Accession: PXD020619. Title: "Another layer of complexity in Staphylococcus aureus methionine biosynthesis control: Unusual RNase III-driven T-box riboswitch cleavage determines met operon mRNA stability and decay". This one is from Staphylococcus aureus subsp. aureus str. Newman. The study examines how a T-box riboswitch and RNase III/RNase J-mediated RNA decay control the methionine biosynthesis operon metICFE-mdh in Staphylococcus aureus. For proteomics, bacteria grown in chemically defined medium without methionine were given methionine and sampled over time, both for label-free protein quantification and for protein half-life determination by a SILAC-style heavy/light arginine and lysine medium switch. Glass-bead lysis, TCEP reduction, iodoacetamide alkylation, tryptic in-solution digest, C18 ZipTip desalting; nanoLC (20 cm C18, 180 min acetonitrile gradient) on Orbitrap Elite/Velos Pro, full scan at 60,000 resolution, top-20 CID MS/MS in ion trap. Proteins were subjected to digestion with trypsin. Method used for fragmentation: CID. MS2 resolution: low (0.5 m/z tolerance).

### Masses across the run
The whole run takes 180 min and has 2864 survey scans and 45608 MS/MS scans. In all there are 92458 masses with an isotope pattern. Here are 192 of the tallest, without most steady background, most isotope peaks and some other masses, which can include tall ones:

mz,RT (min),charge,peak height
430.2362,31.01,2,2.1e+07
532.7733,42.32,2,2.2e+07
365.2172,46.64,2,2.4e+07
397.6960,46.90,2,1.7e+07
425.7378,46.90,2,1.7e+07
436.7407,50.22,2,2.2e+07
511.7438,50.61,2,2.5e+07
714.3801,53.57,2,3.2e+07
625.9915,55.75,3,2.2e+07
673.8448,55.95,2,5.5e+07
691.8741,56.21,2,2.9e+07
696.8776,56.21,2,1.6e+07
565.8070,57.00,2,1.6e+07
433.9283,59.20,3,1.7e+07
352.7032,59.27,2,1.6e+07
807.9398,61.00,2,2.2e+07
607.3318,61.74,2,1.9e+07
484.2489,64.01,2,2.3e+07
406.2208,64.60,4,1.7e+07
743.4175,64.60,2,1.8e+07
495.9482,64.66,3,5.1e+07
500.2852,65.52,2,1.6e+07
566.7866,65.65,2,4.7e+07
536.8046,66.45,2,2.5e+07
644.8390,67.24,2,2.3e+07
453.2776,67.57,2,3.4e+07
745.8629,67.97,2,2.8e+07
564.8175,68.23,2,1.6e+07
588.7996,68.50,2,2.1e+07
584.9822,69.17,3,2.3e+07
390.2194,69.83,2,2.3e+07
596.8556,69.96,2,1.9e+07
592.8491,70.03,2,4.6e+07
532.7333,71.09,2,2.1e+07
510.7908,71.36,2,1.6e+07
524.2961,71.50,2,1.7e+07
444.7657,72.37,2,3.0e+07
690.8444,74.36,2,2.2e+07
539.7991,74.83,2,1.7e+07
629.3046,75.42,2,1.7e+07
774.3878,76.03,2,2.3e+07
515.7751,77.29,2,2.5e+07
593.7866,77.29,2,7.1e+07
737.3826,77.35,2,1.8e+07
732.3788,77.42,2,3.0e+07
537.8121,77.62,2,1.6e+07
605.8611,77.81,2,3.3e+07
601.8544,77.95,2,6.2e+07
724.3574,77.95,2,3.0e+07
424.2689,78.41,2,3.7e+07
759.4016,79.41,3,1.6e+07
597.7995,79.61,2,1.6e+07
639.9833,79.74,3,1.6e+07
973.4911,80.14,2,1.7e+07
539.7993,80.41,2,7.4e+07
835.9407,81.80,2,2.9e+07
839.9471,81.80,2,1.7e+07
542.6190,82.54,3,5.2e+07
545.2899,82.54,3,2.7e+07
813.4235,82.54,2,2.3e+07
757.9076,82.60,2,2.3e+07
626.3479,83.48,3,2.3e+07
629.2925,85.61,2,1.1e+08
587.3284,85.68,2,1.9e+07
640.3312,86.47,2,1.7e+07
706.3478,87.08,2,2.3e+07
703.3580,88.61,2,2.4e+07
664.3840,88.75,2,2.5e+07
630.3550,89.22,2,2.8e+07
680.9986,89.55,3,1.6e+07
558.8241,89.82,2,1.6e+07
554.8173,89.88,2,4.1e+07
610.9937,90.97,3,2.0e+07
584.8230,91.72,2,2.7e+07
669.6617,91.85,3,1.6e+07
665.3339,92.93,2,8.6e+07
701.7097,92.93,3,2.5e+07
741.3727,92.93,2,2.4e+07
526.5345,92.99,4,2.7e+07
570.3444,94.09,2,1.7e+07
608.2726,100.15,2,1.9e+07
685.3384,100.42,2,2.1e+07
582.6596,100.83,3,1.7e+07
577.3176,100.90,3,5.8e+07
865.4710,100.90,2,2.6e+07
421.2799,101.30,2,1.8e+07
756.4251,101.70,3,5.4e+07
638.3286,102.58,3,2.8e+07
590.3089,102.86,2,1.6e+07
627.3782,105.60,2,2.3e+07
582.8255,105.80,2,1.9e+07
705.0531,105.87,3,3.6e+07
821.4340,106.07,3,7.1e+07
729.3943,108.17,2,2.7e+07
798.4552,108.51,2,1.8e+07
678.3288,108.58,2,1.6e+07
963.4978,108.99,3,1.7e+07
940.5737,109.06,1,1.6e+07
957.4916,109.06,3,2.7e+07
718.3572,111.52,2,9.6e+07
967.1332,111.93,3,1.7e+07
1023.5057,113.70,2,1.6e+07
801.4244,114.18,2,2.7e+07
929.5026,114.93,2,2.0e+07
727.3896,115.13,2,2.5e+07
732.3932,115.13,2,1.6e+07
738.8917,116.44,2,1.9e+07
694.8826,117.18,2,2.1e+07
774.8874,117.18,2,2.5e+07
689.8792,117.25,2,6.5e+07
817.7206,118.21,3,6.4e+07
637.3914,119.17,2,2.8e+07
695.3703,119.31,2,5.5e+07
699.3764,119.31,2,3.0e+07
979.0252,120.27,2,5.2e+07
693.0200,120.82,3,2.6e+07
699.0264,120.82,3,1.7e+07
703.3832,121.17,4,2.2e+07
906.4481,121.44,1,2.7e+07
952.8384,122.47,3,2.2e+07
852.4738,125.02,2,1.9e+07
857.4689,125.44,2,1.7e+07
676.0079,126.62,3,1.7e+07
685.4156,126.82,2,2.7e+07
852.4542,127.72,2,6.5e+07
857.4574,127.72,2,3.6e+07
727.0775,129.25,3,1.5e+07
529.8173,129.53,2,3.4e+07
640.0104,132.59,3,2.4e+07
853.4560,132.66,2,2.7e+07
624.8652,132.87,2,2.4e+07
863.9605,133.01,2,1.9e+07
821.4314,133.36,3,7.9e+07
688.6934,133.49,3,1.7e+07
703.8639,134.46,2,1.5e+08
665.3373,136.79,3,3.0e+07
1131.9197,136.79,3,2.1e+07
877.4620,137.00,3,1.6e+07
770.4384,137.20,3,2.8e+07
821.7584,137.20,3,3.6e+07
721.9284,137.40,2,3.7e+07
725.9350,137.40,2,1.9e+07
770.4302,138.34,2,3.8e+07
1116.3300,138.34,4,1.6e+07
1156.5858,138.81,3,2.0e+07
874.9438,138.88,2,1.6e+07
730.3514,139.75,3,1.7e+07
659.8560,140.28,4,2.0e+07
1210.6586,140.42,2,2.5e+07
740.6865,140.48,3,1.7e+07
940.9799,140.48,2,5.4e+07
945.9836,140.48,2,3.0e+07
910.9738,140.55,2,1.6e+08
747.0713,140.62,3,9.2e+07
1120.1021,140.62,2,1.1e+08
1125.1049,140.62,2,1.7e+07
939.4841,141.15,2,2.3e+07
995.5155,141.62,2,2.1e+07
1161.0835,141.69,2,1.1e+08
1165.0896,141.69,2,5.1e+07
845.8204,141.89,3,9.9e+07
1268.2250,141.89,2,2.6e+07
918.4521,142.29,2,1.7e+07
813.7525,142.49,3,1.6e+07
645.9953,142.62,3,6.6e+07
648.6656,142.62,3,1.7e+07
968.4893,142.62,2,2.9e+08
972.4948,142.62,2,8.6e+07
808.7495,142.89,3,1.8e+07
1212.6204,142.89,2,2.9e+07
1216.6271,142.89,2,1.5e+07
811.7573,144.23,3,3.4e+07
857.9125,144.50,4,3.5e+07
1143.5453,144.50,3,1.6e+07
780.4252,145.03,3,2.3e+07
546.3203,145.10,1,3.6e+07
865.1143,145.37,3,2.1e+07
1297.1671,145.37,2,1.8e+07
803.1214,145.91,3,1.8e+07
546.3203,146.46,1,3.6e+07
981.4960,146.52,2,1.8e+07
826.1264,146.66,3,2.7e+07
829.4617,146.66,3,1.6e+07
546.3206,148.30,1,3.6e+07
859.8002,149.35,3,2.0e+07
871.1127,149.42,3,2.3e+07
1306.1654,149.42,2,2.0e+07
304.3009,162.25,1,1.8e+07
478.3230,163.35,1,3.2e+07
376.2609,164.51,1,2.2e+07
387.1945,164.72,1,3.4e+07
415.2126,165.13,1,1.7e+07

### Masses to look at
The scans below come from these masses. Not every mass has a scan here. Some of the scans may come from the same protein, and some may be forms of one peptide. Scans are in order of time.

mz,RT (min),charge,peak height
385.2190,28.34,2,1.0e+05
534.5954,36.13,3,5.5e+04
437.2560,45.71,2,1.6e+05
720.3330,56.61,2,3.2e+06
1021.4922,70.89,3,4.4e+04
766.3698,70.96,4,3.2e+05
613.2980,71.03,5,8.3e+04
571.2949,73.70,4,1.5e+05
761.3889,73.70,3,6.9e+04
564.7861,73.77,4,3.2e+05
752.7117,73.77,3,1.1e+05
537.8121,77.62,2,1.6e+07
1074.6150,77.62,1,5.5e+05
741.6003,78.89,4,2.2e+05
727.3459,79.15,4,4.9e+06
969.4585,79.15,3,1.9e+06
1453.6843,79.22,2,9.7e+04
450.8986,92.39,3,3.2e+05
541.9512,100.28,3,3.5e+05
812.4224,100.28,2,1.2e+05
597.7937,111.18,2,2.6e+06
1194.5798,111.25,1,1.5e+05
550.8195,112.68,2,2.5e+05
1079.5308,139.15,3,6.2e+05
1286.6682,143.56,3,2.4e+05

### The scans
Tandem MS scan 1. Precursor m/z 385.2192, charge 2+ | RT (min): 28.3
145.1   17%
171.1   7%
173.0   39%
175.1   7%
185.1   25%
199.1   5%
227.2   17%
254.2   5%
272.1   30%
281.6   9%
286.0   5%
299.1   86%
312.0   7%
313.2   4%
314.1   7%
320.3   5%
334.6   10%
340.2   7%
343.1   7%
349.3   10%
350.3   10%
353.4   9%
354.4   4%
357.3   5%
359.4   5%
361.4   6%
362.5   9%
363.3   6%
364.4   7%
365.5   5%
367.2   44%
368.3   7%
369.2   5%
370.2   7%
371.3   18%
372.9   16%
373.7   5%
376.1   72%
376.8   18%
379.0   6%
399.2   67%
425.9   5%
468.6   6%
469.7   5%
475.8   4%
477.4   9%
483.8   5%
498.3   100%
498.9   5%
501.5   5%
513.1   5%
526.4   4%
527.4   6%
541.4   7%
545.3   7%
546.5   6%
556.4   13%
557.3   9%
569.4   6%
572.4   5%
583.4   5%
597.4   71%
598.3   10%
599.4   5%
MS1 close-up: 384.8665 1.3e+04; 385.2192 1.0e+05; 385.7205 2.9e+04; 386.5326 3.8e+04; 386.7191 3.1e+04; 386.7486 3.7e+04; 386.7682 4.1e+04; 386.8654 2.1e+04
Suggested sequence: TAVNQTK[Label:13C(6)15N(2)]
Chance of being right: 80%
Next best: none
From: Phage tail tape measure protein (G0Y35_10985, A0A6G4JJD3), if the peptide is right
Peak assignments:
* 145.1 = a2
* 173.0 = b2
* 254.2 = b3-H2O
* 272.1 = b3
* 299.1 = y5(2+)
* 334.6 = y6(2+)
* 376.1 = parent-H2O(2+)
* 498.3 = y4
* 597.4 = y5
* 598.3 = y5 M+1

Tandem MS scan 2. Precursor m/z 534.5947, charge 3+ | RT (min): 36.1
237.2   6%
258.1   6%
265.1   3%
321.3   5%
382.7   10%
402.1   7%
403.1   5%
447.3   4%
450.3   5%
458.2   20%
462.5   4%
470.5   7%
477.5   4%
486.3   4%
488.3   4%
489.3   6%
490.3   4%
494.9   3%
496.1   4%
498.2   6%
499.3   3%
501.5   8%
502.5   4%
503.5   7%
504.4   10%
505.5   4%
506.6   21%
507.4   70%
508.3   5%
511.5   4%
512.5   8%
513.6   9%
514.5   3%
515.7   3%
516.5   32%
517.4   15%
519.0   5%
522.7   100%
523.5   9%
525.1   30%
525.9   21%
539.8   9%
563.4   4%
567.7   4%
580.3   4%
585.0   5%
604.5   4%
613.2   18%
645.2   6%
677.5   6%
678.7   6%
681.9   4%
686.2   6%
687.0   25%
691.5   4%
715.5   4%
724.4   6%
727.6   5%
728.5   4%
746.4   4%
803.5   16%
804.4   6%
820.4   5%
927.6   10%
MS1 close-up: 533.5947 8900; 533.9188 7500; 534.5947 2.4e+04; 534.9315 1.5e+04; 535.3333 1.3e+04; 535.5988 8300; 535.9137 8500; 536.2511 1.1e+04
Suggested sequence: QTFM[Oxidation]ANESNIER[Label:13C(6)15N(4)]K[Label:13C(6)15N(2)]
Chance of being right: 99%
Next best: none
From: Large ribosomal subunit protein uL13 (rplM, A6QJ60)
Peak assignments:
* 321.3 = y2
* 382.7 = y6(2+)
* 447.3 = y7(2+)
* 450.3 = y3
* 504.4 = y8(2+)
* 539.8 = y9(2+)
* 563.4 = y4
* 613.2 = y10(2+)
* 677.5 = y5
* 687.0 = y11(2+)
* 724.4 = b12(2+)

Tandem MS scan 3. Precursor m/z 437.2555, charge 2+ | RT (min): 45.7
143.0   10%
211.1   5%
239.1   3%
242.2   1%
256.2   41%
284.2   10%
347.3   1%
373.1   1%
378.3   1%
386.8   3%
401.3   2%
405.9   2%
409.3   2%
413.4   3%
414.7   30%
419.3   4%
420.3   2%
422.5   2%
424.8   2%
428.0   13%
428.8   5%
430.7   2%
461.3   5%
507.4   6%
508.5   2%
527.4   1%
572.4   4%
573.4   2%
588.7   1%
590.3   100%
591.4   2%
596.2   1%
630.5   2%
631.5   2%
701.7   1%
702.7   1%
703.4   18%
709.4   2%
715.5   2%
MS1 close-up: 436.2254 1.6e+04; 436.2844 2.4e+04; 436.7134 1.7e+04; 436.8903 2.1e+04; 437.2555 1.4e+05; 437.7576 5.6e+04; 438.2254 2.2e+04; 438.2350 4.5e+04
Suggested sequence: [Carbamidomethyl]-LIENSIK
Chance of being right: 85%
Next best: none
From: Large ribosomal subunit protein uL13 (rplM, A6QJ60)
Peak assignments:
* 143.0 = a1
* 256.2 = a2
* 284.2 = b2
* 413.4 = b3
* 428.0 = parent-H2O(2+)
* 461.3 = y4
* 572.4 = y5-H2O
* 573.4 = y5-H2O M+1
* 590.3 = y5
* 591.4 = y5 M+1
* 703.4 = y6

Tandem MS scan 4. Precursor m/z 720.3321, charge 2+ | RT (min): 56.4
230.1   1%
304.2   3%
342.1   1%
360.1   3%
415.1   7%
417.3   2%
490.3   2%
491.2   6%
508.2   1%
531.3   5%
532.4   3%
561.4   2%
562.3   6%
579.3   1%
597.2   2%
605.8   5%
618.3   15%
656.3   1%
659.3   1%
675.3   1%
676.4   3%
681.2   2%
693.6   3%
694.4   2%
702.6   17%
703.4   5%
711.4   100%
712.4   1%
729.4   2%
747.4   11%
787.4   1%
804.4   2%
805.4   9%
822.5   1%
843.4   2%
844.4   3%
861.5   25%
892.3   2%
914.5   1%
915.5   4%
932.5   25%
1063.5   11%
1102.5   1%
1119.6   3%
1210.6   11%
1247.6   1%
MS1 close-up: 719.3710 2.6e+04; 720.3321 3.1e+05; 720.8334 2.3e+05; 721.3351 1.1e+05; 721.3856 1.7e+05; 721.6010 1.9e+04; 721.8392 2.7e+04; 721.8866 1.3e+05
Suggested sequence: QTFMANESNIER
Chance of being right: 99%
Next best: none
From: Large ribosomal subunit protein uL13 (rplM, A6QJ60)
Peak assignments:
* 304.2 = y2
* 360.1 = b3-NH3
* 417.3 = y3
* 491.2 = b4-NH3
* 531.3 = y4
* 562.3 = b5-NH3
* 605.8 = y10(2+)
* 618.3 = y5
* 675.3 = b6-H2O
* 676.4 = b6-NH3
* 711.4 = parent-H2O(2+)
* 747.4 = y6
* 804.4 = b7-H2O
* 805.4 = b7-NH3
* 844.4 = y7-NH3
* 861.5 = y7
* 915.5 = y8-NH3
* 932.5 = y8
* 1063.5 = y9
* 1119.6 = b10-NH3
* 1210.6 = y10
* 1247.6 = b11-H2O

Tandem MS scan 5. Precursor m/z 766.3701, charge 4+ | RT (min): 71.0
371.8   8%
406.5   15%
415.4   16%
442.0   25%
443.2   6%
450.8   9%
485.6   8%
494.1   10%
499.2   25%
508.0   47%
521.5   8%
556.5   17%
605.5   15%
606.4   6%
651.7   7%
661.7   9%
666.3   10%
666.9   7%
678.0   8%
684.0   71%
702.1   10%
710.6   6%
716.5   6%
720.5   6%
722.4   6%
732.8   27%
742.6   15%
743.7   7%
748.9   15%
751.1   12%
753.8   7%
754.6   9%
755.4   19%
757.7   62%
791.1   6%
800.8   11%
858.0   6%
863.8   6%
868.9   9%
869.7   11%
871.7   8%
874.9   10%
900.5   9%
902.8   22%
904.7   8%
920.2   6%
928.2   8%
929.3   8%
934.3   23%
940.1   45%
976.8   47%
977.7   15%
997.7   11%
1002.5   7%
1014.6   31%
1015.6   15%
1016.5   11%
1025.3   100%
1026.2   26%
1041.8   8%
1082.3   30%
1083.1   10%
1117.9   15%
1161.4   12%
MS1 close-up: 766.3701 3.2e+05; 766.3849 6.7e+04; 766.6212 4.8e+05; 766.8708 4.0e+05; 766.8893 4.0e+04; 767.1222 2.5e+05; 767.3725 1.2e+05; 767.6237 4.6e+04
Suggested sequence: RGVEYHSANPPLYDSSTFHQTSLGGDVK
Chance of being right: 99%
Next best: none
From: cysteine-S-conjugate beta-lyase (NWMN_0350, A0A0H3K6W7)
Peak assignments:
* 371.8 = b6(2+)
* 415.4 = b7(2+)
* 450.8 = b8(2+)
* 508.0 = b9(2+)
* 556.5 = b10(2+)
* 605.5 = b5
* 606.4 = b5 M+1
* 651.7 = y18(3+)
* 661.7 = b12(2+)
* 684.0 = y19(3+)
* 732.8 = y14(2+)
* 742.6 = b6
* 743.7 = b6 M+1
* 800.8 = b14(2+)
* 871.7 = y16(2+)
* 900.5 = b8
* 904.7 = y9
* 928.2 = y17(2+)
* 940.1 = b26(3+)
* 976.8 = y18(2+)
* 1002.5 = b18-H2O(2+)
* 1014.6 = b9
* 1015.6 = b9 M+1
* 1025.3 = y19(2+)
* 1041.8 = y10
* 1082.3 = y20(2+)
* 1117.9 = y21(2+)
* 1161.4 = y22(2+)

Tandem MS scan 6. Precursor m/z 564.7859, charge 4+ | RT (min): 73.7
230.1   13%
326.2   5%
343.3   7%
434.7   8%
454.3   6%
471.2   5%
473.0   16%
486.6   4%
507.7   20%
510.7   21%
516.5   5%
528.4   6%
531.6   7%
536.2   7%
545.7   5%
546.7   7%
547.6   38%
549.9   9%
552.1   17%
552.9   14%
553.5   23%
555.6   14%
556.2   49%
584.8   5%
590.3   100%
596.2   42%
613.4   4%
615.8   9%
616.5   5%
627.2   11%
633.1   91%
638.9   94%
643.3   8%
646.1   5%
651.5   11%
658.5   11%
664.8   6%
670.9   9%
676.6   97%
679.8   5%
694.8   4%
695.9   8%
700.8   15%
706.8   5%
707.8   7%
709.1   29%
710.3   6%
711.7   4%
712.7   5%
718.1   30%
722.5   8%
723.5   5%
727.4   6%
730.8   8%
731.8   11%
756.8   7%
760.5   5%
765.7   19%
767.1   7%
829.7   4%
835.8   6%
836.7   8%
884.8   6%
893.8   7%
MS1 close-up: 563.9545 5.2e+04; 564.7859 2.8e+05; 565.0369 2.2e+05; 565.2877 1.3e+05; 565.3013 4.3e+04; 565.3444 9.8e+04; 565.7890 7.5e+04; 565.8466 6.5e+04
Suggested sequence: DNLQQQLDANEQKIEEGKR
Chance of being right: 99%
Next best: none
From: Aminoacyltransferase FemA (femA, P0A0A5)
Peak assignments:
* 230.1 = b2
* 326.2 = b3-NH3
* 434.7 = y11(3+)
* 454.3 = b4-NH3
* 473.0 = y12(3+)
* 510.7 = y13(3+)
* 549.9 = y9-H2O(2+)
* 553.5 = y14(3+)
* 596.2 = y15(3+)
* 615.8 = y10(2+)
* 638.9 = y16(3+)
* 651.5 = y11(2+)
* 676.6 = y17(3+)
* 709.1 = y12(2+)
* 710.3 = b6-NH3
* 727.4 = b6
* 765.7 = y13(2+)

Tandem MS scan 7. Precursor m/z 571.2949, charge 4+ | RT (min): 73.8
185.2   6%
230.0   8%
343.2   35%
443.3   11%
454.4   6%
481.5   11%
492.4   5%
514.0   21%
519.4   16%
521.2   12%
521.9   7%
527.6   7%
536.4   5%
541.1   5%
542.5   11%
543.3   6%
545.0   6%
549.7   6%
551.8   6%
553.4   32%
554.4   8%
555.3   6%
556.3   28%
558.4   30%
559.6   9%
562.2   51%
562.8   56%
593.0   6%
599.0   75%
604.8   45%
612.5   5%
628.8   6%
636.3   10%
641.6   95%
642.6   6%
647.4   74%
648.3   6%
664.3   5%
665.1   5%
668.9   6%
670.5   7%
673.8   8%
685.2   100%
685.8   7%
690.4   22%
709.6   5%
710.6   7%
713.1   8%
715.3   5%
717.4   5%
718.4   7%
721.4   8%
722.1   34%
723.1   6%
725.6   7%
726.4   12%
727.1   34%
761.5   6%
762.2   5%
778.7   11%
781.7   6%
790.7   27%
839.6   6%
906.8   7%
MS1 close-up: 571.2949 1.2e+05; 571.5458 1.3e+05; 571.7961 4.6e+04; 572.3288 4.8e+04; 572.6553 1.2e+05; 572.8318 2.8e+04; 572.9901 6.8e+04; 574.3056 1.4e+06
Relative to scan 6, the neutral mass is about 26.04 Da heavier. The peaks in common include that scan's b2 and b6. Shifted by that mass, divided by the ion's charge: that scan's y10(2+) to 628.8, y11(2+) to 664.3, y12(2+) to 722.1, y12(3+) to 481.5, y13(2+) to 778.7.
Suggested sequence: DNLQQQLDANEQK[Label:13C(6)15N(2)]IEEGK[Label:13C(6)15N(2)]R[Label:13C(6)15N(4)]
Chance of being right: 99%
Next best: none
From: Aminoacyltransferase FemA (femA, P0A0A5)
Peak assignments:
* 185.2 = y1
* 230.0 = b2
* 343.2 = b3
* 443.3 = y7(2+) or y11(3+)
* 481.5 = y12(3+)
* 514.0 = b9(2+)
* 519.4 = y13(3+)
* 562.2 = y14(3+) or b10-H2O(2+)
* 599.0 = b5
* 604.8 = y15(3+)
* 628.8 = y10(2+)
* 636.3 = y5
* 647.4 = y16(3+)
* 664.3 = y11(2+)
* 685.2 = y17(3+)
* 690.4 = b12-H2O(2+)
* 722.1 = y12(2+)
* 727.1 = b6
* 778.7 = y13(2+)

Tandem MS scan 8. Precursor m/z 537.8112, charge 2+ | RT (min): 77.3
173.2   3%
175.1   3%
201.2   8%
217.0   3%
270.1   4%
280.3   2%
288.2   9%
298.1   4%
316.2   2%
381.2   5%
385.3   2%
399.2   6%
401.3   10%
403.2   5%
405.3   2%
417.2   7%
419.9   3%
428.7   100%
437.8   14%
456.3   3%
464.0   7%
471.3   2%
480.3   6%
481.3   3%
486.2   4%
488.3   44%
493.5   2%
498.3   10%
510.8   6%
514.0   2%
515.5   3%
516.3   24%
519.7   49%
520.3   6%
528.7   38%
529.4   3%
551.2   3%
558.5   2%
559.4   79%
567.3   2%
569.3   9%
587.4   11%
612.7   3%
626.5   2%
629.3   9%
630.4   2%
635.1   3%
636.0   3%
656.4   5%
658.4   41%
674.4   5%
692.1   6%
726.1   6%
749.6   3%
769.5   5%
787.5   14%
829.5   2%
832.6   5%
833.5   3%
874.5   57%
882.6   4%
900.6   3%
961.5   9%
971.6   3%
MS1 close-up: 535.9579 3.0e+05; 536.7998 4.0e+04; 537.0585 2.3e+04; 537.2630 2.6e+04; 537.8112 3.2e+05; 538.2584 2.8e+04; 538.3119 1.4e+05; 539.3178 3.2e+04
Suggested sequence: LSSEVASILR
Chance of being right: 99%
Next best: none
From: Large ribosomal subunit protein uL13 (rplM, A6QJ60)
Peak assignments:
* 173.2 = a2
* 175.1 = y1
* 201.2 = b2
* 288.2 = b3 or y2
* 399.2 = b4-H2O
* 401.3 = y3
* 417.2 = b4
* 428.7 = y8-H2O(2+)
* 437.8 = y8(2+)
* 471.3 = y4-NH3
* 488.3 = y4
* 498.3 = b5-H2O
* 516.3 = b5
* 528.7 = parent-H2O(2+)
* 559.4 = y5
* 569.3 = b6-H2O
* 587.4 = b6
* 656.4 = b7-H2O
* 658.4 = y6
* 674.4 = b7
* 787.5 = y7 or b8
* 874.5 = y8
* 882.6 = b9-H2O
* 900.6 = b9
* 961.5 = y9

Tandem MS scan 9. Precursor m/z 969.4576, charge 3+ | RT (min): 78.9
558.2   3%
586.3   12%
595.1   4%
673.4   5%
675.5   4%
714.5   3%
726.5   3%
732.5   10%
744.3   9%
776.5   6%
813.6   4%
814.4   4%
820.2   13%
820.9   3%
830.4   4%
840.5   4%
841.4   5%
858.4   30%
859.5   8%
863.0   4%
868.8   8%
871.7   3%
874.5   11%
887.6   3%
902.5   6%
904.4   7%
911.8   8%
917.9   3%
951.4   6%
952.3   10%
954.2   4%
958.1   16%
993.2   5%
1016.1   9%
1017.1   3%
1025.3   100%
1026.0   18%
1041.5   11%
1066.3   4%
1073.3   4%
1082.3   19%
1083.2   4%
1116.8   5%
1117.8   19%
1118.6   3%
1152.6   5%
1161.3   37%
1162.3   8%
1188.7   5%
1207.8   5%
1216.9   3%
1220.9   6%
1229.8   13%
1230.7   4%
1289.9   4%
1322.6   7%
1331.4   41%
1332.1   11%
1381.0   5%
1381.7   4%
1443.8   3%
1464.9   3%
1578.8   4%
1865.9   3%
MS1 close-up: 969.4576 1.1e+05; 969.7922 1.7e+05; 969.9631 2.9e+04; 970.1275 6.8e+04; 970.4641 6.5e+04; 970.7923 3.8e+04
Relative to scan 5, the neutral mass is about 156.10 Da lighter. The peaks in common include that scan's y9, y10, y14(2+), y16(2+), y19(2+), y20(2+), y21(2+) and y22(2+). Moved by the same mass: scan 5's b6 to 586.3 (b5 here), b8 to 744.3 (b7 here), b9 to 858.4 (b8 here).
Suggested sequence: GVEYHSANPPLYDSSTFHQTSLGGDVK
Chance of being right: 99%
Next best: none
From: cysteine-S-conjugate beta-lyase (NWMN_0350, A0A0H3K6W7)
Peak assignments:
* 586.3 = b5
* 673.4 = b6
* 732.5 = y14(2+)
* 744.3 = b7
* 776.5 = y8
* 820.2 = y23(3+)
* 841.4 = b8-NH3
* 858.4 = b8
* 859.5 = b8 M+1
* 871.7 = y16(2+)
* 874.5 = y24(3+)
* 904.4 = y9
* 1016.1 = y19-H2O(2+)
* 1025.3 = y19(2+)
* 1041.5 = y10
* 1082.3 = y20(2+)
* 1117.8 = y21(2+)
* 1161.3 = y22(2+)
* 1188.7 = y11
* 1229.8 = y23(2+)
* 1331.4 = b25(2+)
* 1578.8 = y15
* 1865.9 = b17

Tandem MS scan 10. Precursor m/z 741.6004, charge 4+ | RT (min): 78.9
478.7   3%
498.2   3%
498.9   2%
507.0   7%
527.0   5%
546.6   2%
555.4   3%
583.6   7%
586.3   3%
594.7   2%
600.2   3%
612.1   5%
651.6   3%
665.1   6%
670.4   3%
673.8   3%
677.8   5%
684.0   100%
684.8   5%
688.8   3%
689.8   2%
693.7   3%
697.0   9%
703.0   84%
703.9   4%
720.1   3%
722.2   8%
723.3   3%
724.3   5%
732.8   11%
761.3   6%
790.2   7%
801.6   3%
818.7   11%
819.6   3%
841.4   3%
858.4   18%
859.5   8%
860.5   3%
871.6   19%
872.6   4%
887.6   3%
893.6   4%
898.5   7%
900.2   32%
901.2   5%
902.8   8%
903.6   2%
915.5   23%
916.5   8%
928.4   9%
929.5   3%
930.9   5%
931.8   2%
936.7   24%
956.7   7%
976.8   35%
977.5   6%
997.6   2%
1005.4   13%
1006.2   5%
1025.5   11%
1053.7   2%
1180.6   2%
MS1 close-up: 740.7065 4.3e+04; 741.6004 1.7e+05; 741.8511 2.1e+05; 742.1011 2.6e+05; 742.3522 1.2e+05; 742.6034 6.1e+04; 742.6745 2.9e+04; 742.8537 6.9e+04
Suggested sequence: [Carbamidomethyl]-GVEYHSANPPLYDSSTFHQTSLGGDVK
Chance of being right: 20%
Next best: GVEYH[Carbamidomethyl]SANPPLYDSSTFHQTSLGGDVK - 5%; GVEYHSANPPLYDSSTFH[Carbamidomethyl]QTSLGGDVK - 5%
From: cysteine-S-conjugate beta-lyase (NWMN_0350, A0A0H3K6W7), if the peptide is right
Peak assignments (first sequence):
* 684.0 = y19(3+)
* 732.8 = y14(2+)
* 871.6 = y16(2+)
* 915.5 = b8
* 916.5 = b8 M+1
* 928.4 = y17(2+)
* 976.8 = y18(2+)

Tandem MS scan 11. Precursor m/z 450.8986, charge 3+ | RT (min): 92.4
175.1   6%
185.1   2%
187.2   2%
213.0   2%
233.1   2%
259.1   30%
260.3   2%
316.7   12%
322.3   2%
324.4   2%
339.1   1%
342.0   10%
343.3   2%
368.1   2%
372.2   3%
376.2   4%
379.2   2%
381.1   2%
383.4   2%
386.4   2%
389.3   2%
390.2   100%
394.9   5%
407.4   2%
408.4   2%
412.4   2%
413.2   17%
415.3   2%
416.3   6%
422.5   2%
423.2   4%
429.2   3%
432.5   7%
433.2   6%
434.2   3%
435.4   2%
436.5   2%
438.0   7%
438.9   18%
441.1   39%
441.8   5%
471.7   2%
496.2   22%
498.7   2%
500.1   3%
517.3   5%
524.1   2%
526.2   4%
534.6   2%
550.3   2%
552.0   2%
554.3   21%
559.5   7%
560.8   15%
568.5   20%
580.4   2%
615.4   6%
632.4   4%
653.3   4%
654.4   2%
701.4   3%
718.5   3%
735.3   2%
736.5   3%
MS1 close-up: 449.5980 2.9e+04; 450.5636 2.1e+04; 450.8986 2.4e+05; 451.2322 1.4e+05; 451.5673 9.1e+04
Suggested sequence: ETEVIFDWRR
Chance of being right: 99%
Next best: none
From: cysteine-S-conjugate beta-lyase (NWMN_0350, A0A0H3K6W7)
Peak assignments:
* 175.1 = y1
* 259.1 = y3(2+)
* 316.7 = y4(2+)
* 342.0 = b3-H2O
* 390.2 = y5(2+)
* 441.1 = b4-H2O
* 496.2 = y7(2+)
* 517.3 = y3
* 554.3 = b5-H2O
* 560.8 = y8(2+)
* 632.4 = y4

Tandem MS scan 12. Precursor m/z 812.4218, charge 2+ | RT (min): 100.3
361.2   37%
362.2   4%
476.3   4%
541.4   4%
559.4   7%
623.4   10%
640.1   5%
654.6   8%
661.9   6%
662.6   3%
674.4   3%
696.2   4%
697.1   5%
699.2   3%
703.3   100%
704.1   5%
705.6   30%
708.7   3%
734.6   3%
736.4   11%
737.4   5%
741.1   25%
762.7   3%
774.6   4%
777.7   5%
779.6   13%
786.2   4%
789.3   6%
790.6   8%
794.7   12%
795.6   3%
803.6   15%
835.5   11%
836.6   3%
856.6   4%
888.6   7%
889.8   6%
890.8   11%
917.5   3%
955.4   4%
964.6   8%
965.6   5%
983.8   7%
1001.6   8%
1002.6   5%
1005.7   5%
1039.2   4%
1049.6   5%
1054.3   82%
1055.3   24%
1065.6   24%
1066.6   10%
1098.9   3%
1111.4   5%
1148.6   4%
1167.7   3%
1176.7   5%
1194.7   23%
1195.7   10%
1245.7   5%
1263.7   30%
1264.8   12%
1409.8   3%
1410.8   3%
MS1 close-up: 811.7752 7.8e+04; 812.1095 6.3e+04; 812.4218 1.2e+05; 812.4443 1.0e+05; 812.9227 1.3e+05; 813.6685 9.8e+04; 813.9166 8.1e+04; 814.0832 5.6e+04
Suggested sequence: TLSKETEVIFDWR
Chance of being right: 99%
Next best: none
From: cysteine-S-conjugate beta-lyase (NWMN_0350, A0A0H3K6W7)
Peak assignments:
* 361.2 = y2
* 362.2 = y2 M+1
* 476.3 = y3
* 541.4 = b5-H2O
* 559.4 = b5
* 623.4 = y4
* 661.9 = y10(2+)
* 705.6 = y11(2+)
* 736.4 = y5
* 737.4 = y5 M+1
* 789.3 = b7
* 803.6 = parent-H2O(2+)
* 835.5 = y6
* 836.6 = y6 M+1
* 888.6 = b8
* 964.6 = y7
* 965.6 = y7 M+1
* 1001.6 = b9
* 1002.6 = b9 M+1
* 1065.6 = y8
* 1066.6 = y8 M+1
* 1148.6 = b10
* 1194.7 = y9
* 1195.7 = y9 M+1
* 1245.7 = b11-H2O
* 1263.7 = b11
* 1264.8 = b11 M+1
* 1409.8 = y11
* 1410.8 = y11 M+1

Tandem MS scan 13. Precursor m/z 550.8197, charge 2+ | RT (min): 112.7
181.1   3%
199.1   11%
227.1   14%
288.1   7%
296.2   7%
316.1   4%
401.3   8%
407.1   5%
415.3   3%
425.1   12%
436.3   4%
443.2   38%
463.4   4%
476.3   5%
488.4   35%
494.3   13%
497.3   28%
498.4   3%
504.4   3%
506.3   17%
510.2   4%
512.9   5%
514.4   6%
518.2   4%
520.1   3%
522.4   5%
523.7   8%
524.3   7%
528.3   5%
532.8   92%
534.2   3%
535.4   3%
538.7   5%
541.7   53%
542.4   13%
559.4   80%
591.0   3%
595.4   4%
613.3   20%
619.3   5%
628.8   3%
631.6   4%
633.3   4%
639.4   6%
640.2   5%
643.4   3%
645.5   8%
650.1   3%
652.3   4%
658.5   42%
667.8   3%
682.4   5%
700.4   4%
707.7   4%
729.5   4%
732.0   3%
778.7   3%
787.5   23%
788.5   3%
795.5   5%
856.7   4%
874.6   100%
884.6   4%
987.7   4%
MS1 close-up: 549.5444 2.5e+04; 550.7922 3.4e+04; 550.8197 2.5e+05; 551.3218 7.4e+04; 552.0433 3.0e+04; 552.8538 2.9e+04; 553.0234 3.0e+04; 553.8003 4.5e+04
Suggested sequence: unidentified

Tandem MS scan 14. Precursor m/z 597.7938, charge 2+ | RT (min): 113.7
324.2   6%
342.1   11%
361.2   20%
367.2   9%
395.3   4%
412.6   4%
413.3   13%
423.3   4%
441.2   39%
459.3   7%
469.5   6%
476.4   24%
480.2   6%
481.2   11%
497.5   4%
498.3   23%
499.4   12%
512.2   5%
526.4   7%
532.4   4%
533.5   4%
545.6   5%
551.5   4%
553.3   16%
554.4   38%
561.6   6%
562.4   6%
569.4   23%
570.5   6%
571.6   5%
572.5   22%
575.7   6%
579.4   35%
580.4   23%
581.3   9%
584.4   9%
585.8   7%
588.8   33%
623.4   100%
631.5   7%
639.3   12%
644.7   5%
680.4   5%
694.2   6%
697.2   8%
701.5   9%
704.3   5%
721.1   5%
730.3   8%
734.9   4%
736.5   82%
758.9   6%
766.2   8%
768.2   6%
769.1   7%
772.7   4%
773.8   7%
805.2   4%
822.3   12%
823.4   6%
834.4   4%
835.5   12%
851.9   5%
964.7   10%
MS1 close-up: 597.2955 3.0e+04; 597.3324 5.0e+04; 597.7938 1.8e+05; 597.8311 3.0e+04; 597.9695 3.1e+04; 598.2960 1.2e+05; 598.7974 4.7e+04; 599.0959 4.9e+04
Against scan 12, the neutral mass is about 429.26 Da lighter. The peaks in common include scan 12's y2, y3, y4, y5, y6 and y7. Shifted by that mass: that scan's b9 to 572.5 (b5 here), b11 to 834.4 (b7 here).
Suggested sequence: ETEVIFDWR
Chance of being right: 99%
Next best: none
From: cysteine-S-conjugate beta-lyase (NWMN_0350, A0A0H3K6W7)
Peak assignments:
* 342.1 = b3-H2O
* 361.2 = y2
* 441.2 = b4-H2O
* 476.4 = y3
* 554.4 = b5-H2O
* 572.5 = b5
* 588.8 = parent-H2O(2+)
* 623.4 = y4
* 701.5 = b6-H2O
* 736.5 = y5
* 834.4 = b7
* 835.5 = y6
* 964.7 = y7

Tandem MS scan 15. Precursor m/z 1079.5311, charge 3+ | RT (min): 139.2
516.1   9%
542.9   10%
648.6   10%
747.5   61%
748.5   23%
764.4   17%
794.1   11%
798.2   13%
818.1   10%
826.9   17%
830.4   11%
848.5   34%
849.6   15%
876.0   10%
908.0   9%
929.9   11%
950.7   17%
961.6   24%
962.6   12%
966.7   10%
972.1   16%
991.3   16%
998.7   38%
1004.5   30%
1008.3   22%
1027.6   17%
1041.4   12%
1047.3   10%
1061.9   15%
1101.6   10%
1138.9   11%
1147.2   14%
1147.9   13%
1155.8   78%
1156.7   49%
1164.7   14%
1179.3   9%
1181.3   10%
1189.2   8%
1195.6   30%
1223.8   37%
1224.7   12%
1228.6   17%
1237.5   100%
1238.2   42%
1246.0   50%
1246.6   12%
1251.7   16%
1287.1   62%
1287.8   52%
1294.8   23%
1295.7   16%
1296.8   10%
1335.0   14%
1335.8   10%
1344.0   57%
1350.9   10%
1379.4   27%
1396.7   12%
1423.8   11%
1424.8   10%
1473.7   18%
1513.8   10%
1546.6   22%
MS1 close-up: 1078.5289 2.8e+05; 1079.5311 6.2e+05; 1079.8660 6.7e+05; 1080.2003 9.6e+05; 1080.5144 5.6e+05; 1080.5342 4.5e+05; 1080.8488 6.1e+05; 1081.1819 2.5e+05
Suggested sequence: EYSTAIVYPDRENIYQAFDLTPFENIK
Chance of being right: 99%
Next best: none
From: Uracil-DNA glycosylase (ung, A6QEN4)
Peak assignments:
* 648.6 = b11(2+)
* 747.5 = y6
* 748.5 = y6 M+1
* 764.4 = b7
* 848.5 = y7
* 849.6 = y7 M+1
* 908.0 = b15(2+)
* 961.6 = y8
* 962.6 = y8 M+1
* 998.7 = b17-H2O(2+)
* 1138.9 = b19(2+)
* 1155.8 = y19(2+)
* 1223.8 = y10
* 1224.7 = y10 M+1
* 1237.5 = y20(2+)
* 1246.0 = b21(2+)
* 1287.1 = y21(2+)
* 1294.8 = y11

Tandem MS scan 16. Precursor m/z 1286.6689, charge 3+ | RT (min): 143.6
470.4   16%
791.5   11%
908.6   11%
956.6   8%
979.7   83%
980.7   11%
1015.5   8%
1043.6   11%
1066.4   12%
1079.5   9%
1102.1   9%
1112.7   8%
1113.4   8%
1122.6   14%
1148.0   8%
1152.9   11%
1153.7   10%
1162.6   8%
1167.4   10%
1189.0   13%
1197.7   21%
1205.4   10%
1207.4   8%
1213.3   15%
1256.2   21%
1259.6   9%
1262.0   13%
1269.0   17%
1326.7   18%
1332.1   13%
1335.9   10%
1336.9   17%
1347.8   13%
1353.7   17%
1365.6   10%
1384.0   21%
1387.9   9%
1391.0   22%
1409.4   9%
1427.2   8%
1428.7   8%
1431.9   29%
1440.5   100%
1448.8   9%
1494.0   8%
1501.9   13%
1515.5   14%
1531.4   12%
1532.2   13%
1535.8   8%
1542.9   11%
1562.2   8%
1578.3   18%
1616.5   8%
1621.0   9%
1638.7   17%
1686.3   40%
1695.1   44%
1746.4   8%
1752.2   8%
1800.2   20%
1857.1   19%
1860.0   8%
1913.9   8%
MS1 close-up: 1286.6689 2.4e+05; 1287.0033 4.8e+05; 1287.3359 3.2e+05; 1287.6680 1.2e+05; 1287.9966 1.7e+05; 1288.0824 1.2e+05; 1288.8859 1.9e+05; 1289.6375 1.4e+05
Suggested sequence: GVAEVINDYRETGESQYLQQLQEEVPEGLIPLLK
Chance of being right: 90%
Next best: none
From: DNA polymerase beta (rpoD, A0A0H3KFV8)
Peak assignments:
* 470.4 = y4
* 956.6 = b17(2+)
* 979.7 = y9
* 980.7 = y9 M+1
* 1197.7 = b21(2+)
* 1256.2 = y22(2+)
* 1336.9 = y12
* 1347.8 = b12
* 1391.0 = b24(2+)
* 1440.5 = b25(2+)
* 1621.0 = b15
* 1638.7 = b29(2+)
* 1686.3 = b30-H2O(2+)
* 1695.1 = b30(2+)
* 1800.2 = b32(2+)

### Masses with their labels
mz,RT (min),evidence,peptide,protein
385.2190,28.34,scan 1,TAVNQTK[Label:13C(6)15N(2)] (uncertain),"Phage tail tape measure protein (A0A6G4JJD3), if the peptide is right"
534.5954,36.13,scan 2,QTFM[Oxidation]ANESNIER[Label:13C(6)15N(4)]K[Label:13C(6)15N(2)],rplM
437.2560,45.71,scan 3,[Carbamidomethyl]-LIENSIK,rplM
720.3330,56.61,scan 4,QTFMANESNIER,rplM
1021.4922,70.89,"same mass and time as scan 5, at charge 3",RGVEYHSANPPLYDSSTFHQTSLGGDVK,cysteine-S-conjugate beta-lyase (A0A0H3K6W7)
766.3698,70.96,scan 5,RGVEYHSANPPLYDSSTFHQTSLGGDVK,cysteine-S-conjugate beta-lyase (A0A0H3K6W7)
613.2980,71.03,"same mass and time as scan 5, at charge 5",RGVEYHSANPPLYDSSTFHQTSLGGDVK,cysteine-S-conjugate beta-lyase (A0A0H3K6W7)
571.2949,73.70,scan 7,DNLQQQLDANEQK[Label:13C(6)15N(2)]IEEGK[Label:13C(6)15N(2)]R[Label:13C(6)15N(4)],femA
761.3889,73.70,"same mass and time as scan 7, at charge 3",DNLQQQLDANEQK[Label:13C(6)15N(2)]IEEGK[Label:13C(6)15N(2)]R[Label:13C(6)15N(4)],femA
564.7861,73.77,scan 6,DNLQQQLDANEQKIEEGKR,femA
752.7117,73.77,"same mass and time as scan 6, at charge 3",DNLQQQLDANEQKIEEGKR,femA
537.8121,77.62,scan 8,LSSEVASILR,rplM
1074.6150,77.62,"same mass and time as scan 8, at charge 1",LSSEVASILR,rplM
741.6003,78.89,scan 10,[Carbamidomethyl]-GVEYHSANPPLYDSSTFHQTSLGGDVK (only a guess),"cysteine-S-conjugate beta-lyase (A0A0H3K6W7), if the peptide is right"
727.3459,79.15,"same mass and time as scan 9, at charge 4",GVEYHSANPPLYDSSTFHQTSLGGDVK,cysteine-S-conjugate beta-lyase (A0A0H3K6W7)
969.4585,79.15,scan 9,GVEYHSANPPLYDSSTFHQTSLGGDVK,cysteine-S-conjugate beta-lyase (A0A0H3K6W7)
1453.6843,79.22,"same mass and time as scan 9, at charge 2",GVEYHSANPPLYDSSTFHQTSLGGDVK,cysteine-S-conjugate beta-lyase (A0A0H3K6W7)
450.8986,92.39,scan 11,ETEVIFDWRR,cysteine-S-conjugate beta-lyase (A0A0H3K6W7)
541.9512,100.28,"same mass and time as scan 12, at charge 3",TLSKETEVIFDWR,cysteine-S-conjugate beta-lyase (A0A0H3K6W7)
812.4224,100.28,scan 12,TLSKETEVIFDWR,cysteine-S-conjugate beta-lyase (A0A0H3K6W7)
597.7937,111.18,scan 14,ETEVIFDWR,cysteine-S-conjugate beta-lyase (A0A0H3K6W7)
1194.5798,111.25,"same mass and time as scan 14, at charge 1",ETEVIFDWR,cysteine-S-conjugate beta-lyase (A0A0H3K6W7)
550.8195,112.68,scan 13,unassigned,-
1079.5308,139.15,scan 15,EYSTAIVYPDRENIYQAFDLTPFENIK,ung
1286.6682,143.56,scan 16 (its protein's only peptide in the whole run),GVAEVINDYRETGESQYLQQLQEEVPEGLIPLLK,rpoD (rests on one peptide)

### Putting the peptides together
- Scans 2, 3, 4 and 8: 4 peptides of Large ribosomal subunit protein uL13 (rplM, A6QJ60). These scans cover residues 3-15, 29-38 and 101-107 of its 145 residues.
- Scans 5, 9, 11, 12 and 14: 5 peptides of cysteine-S-conjugate beta-lyase (NWMN_0350, A0A0H3K6W7). These scans cover residues 2-42 of its 386 residues. Scan 10 may belong here too.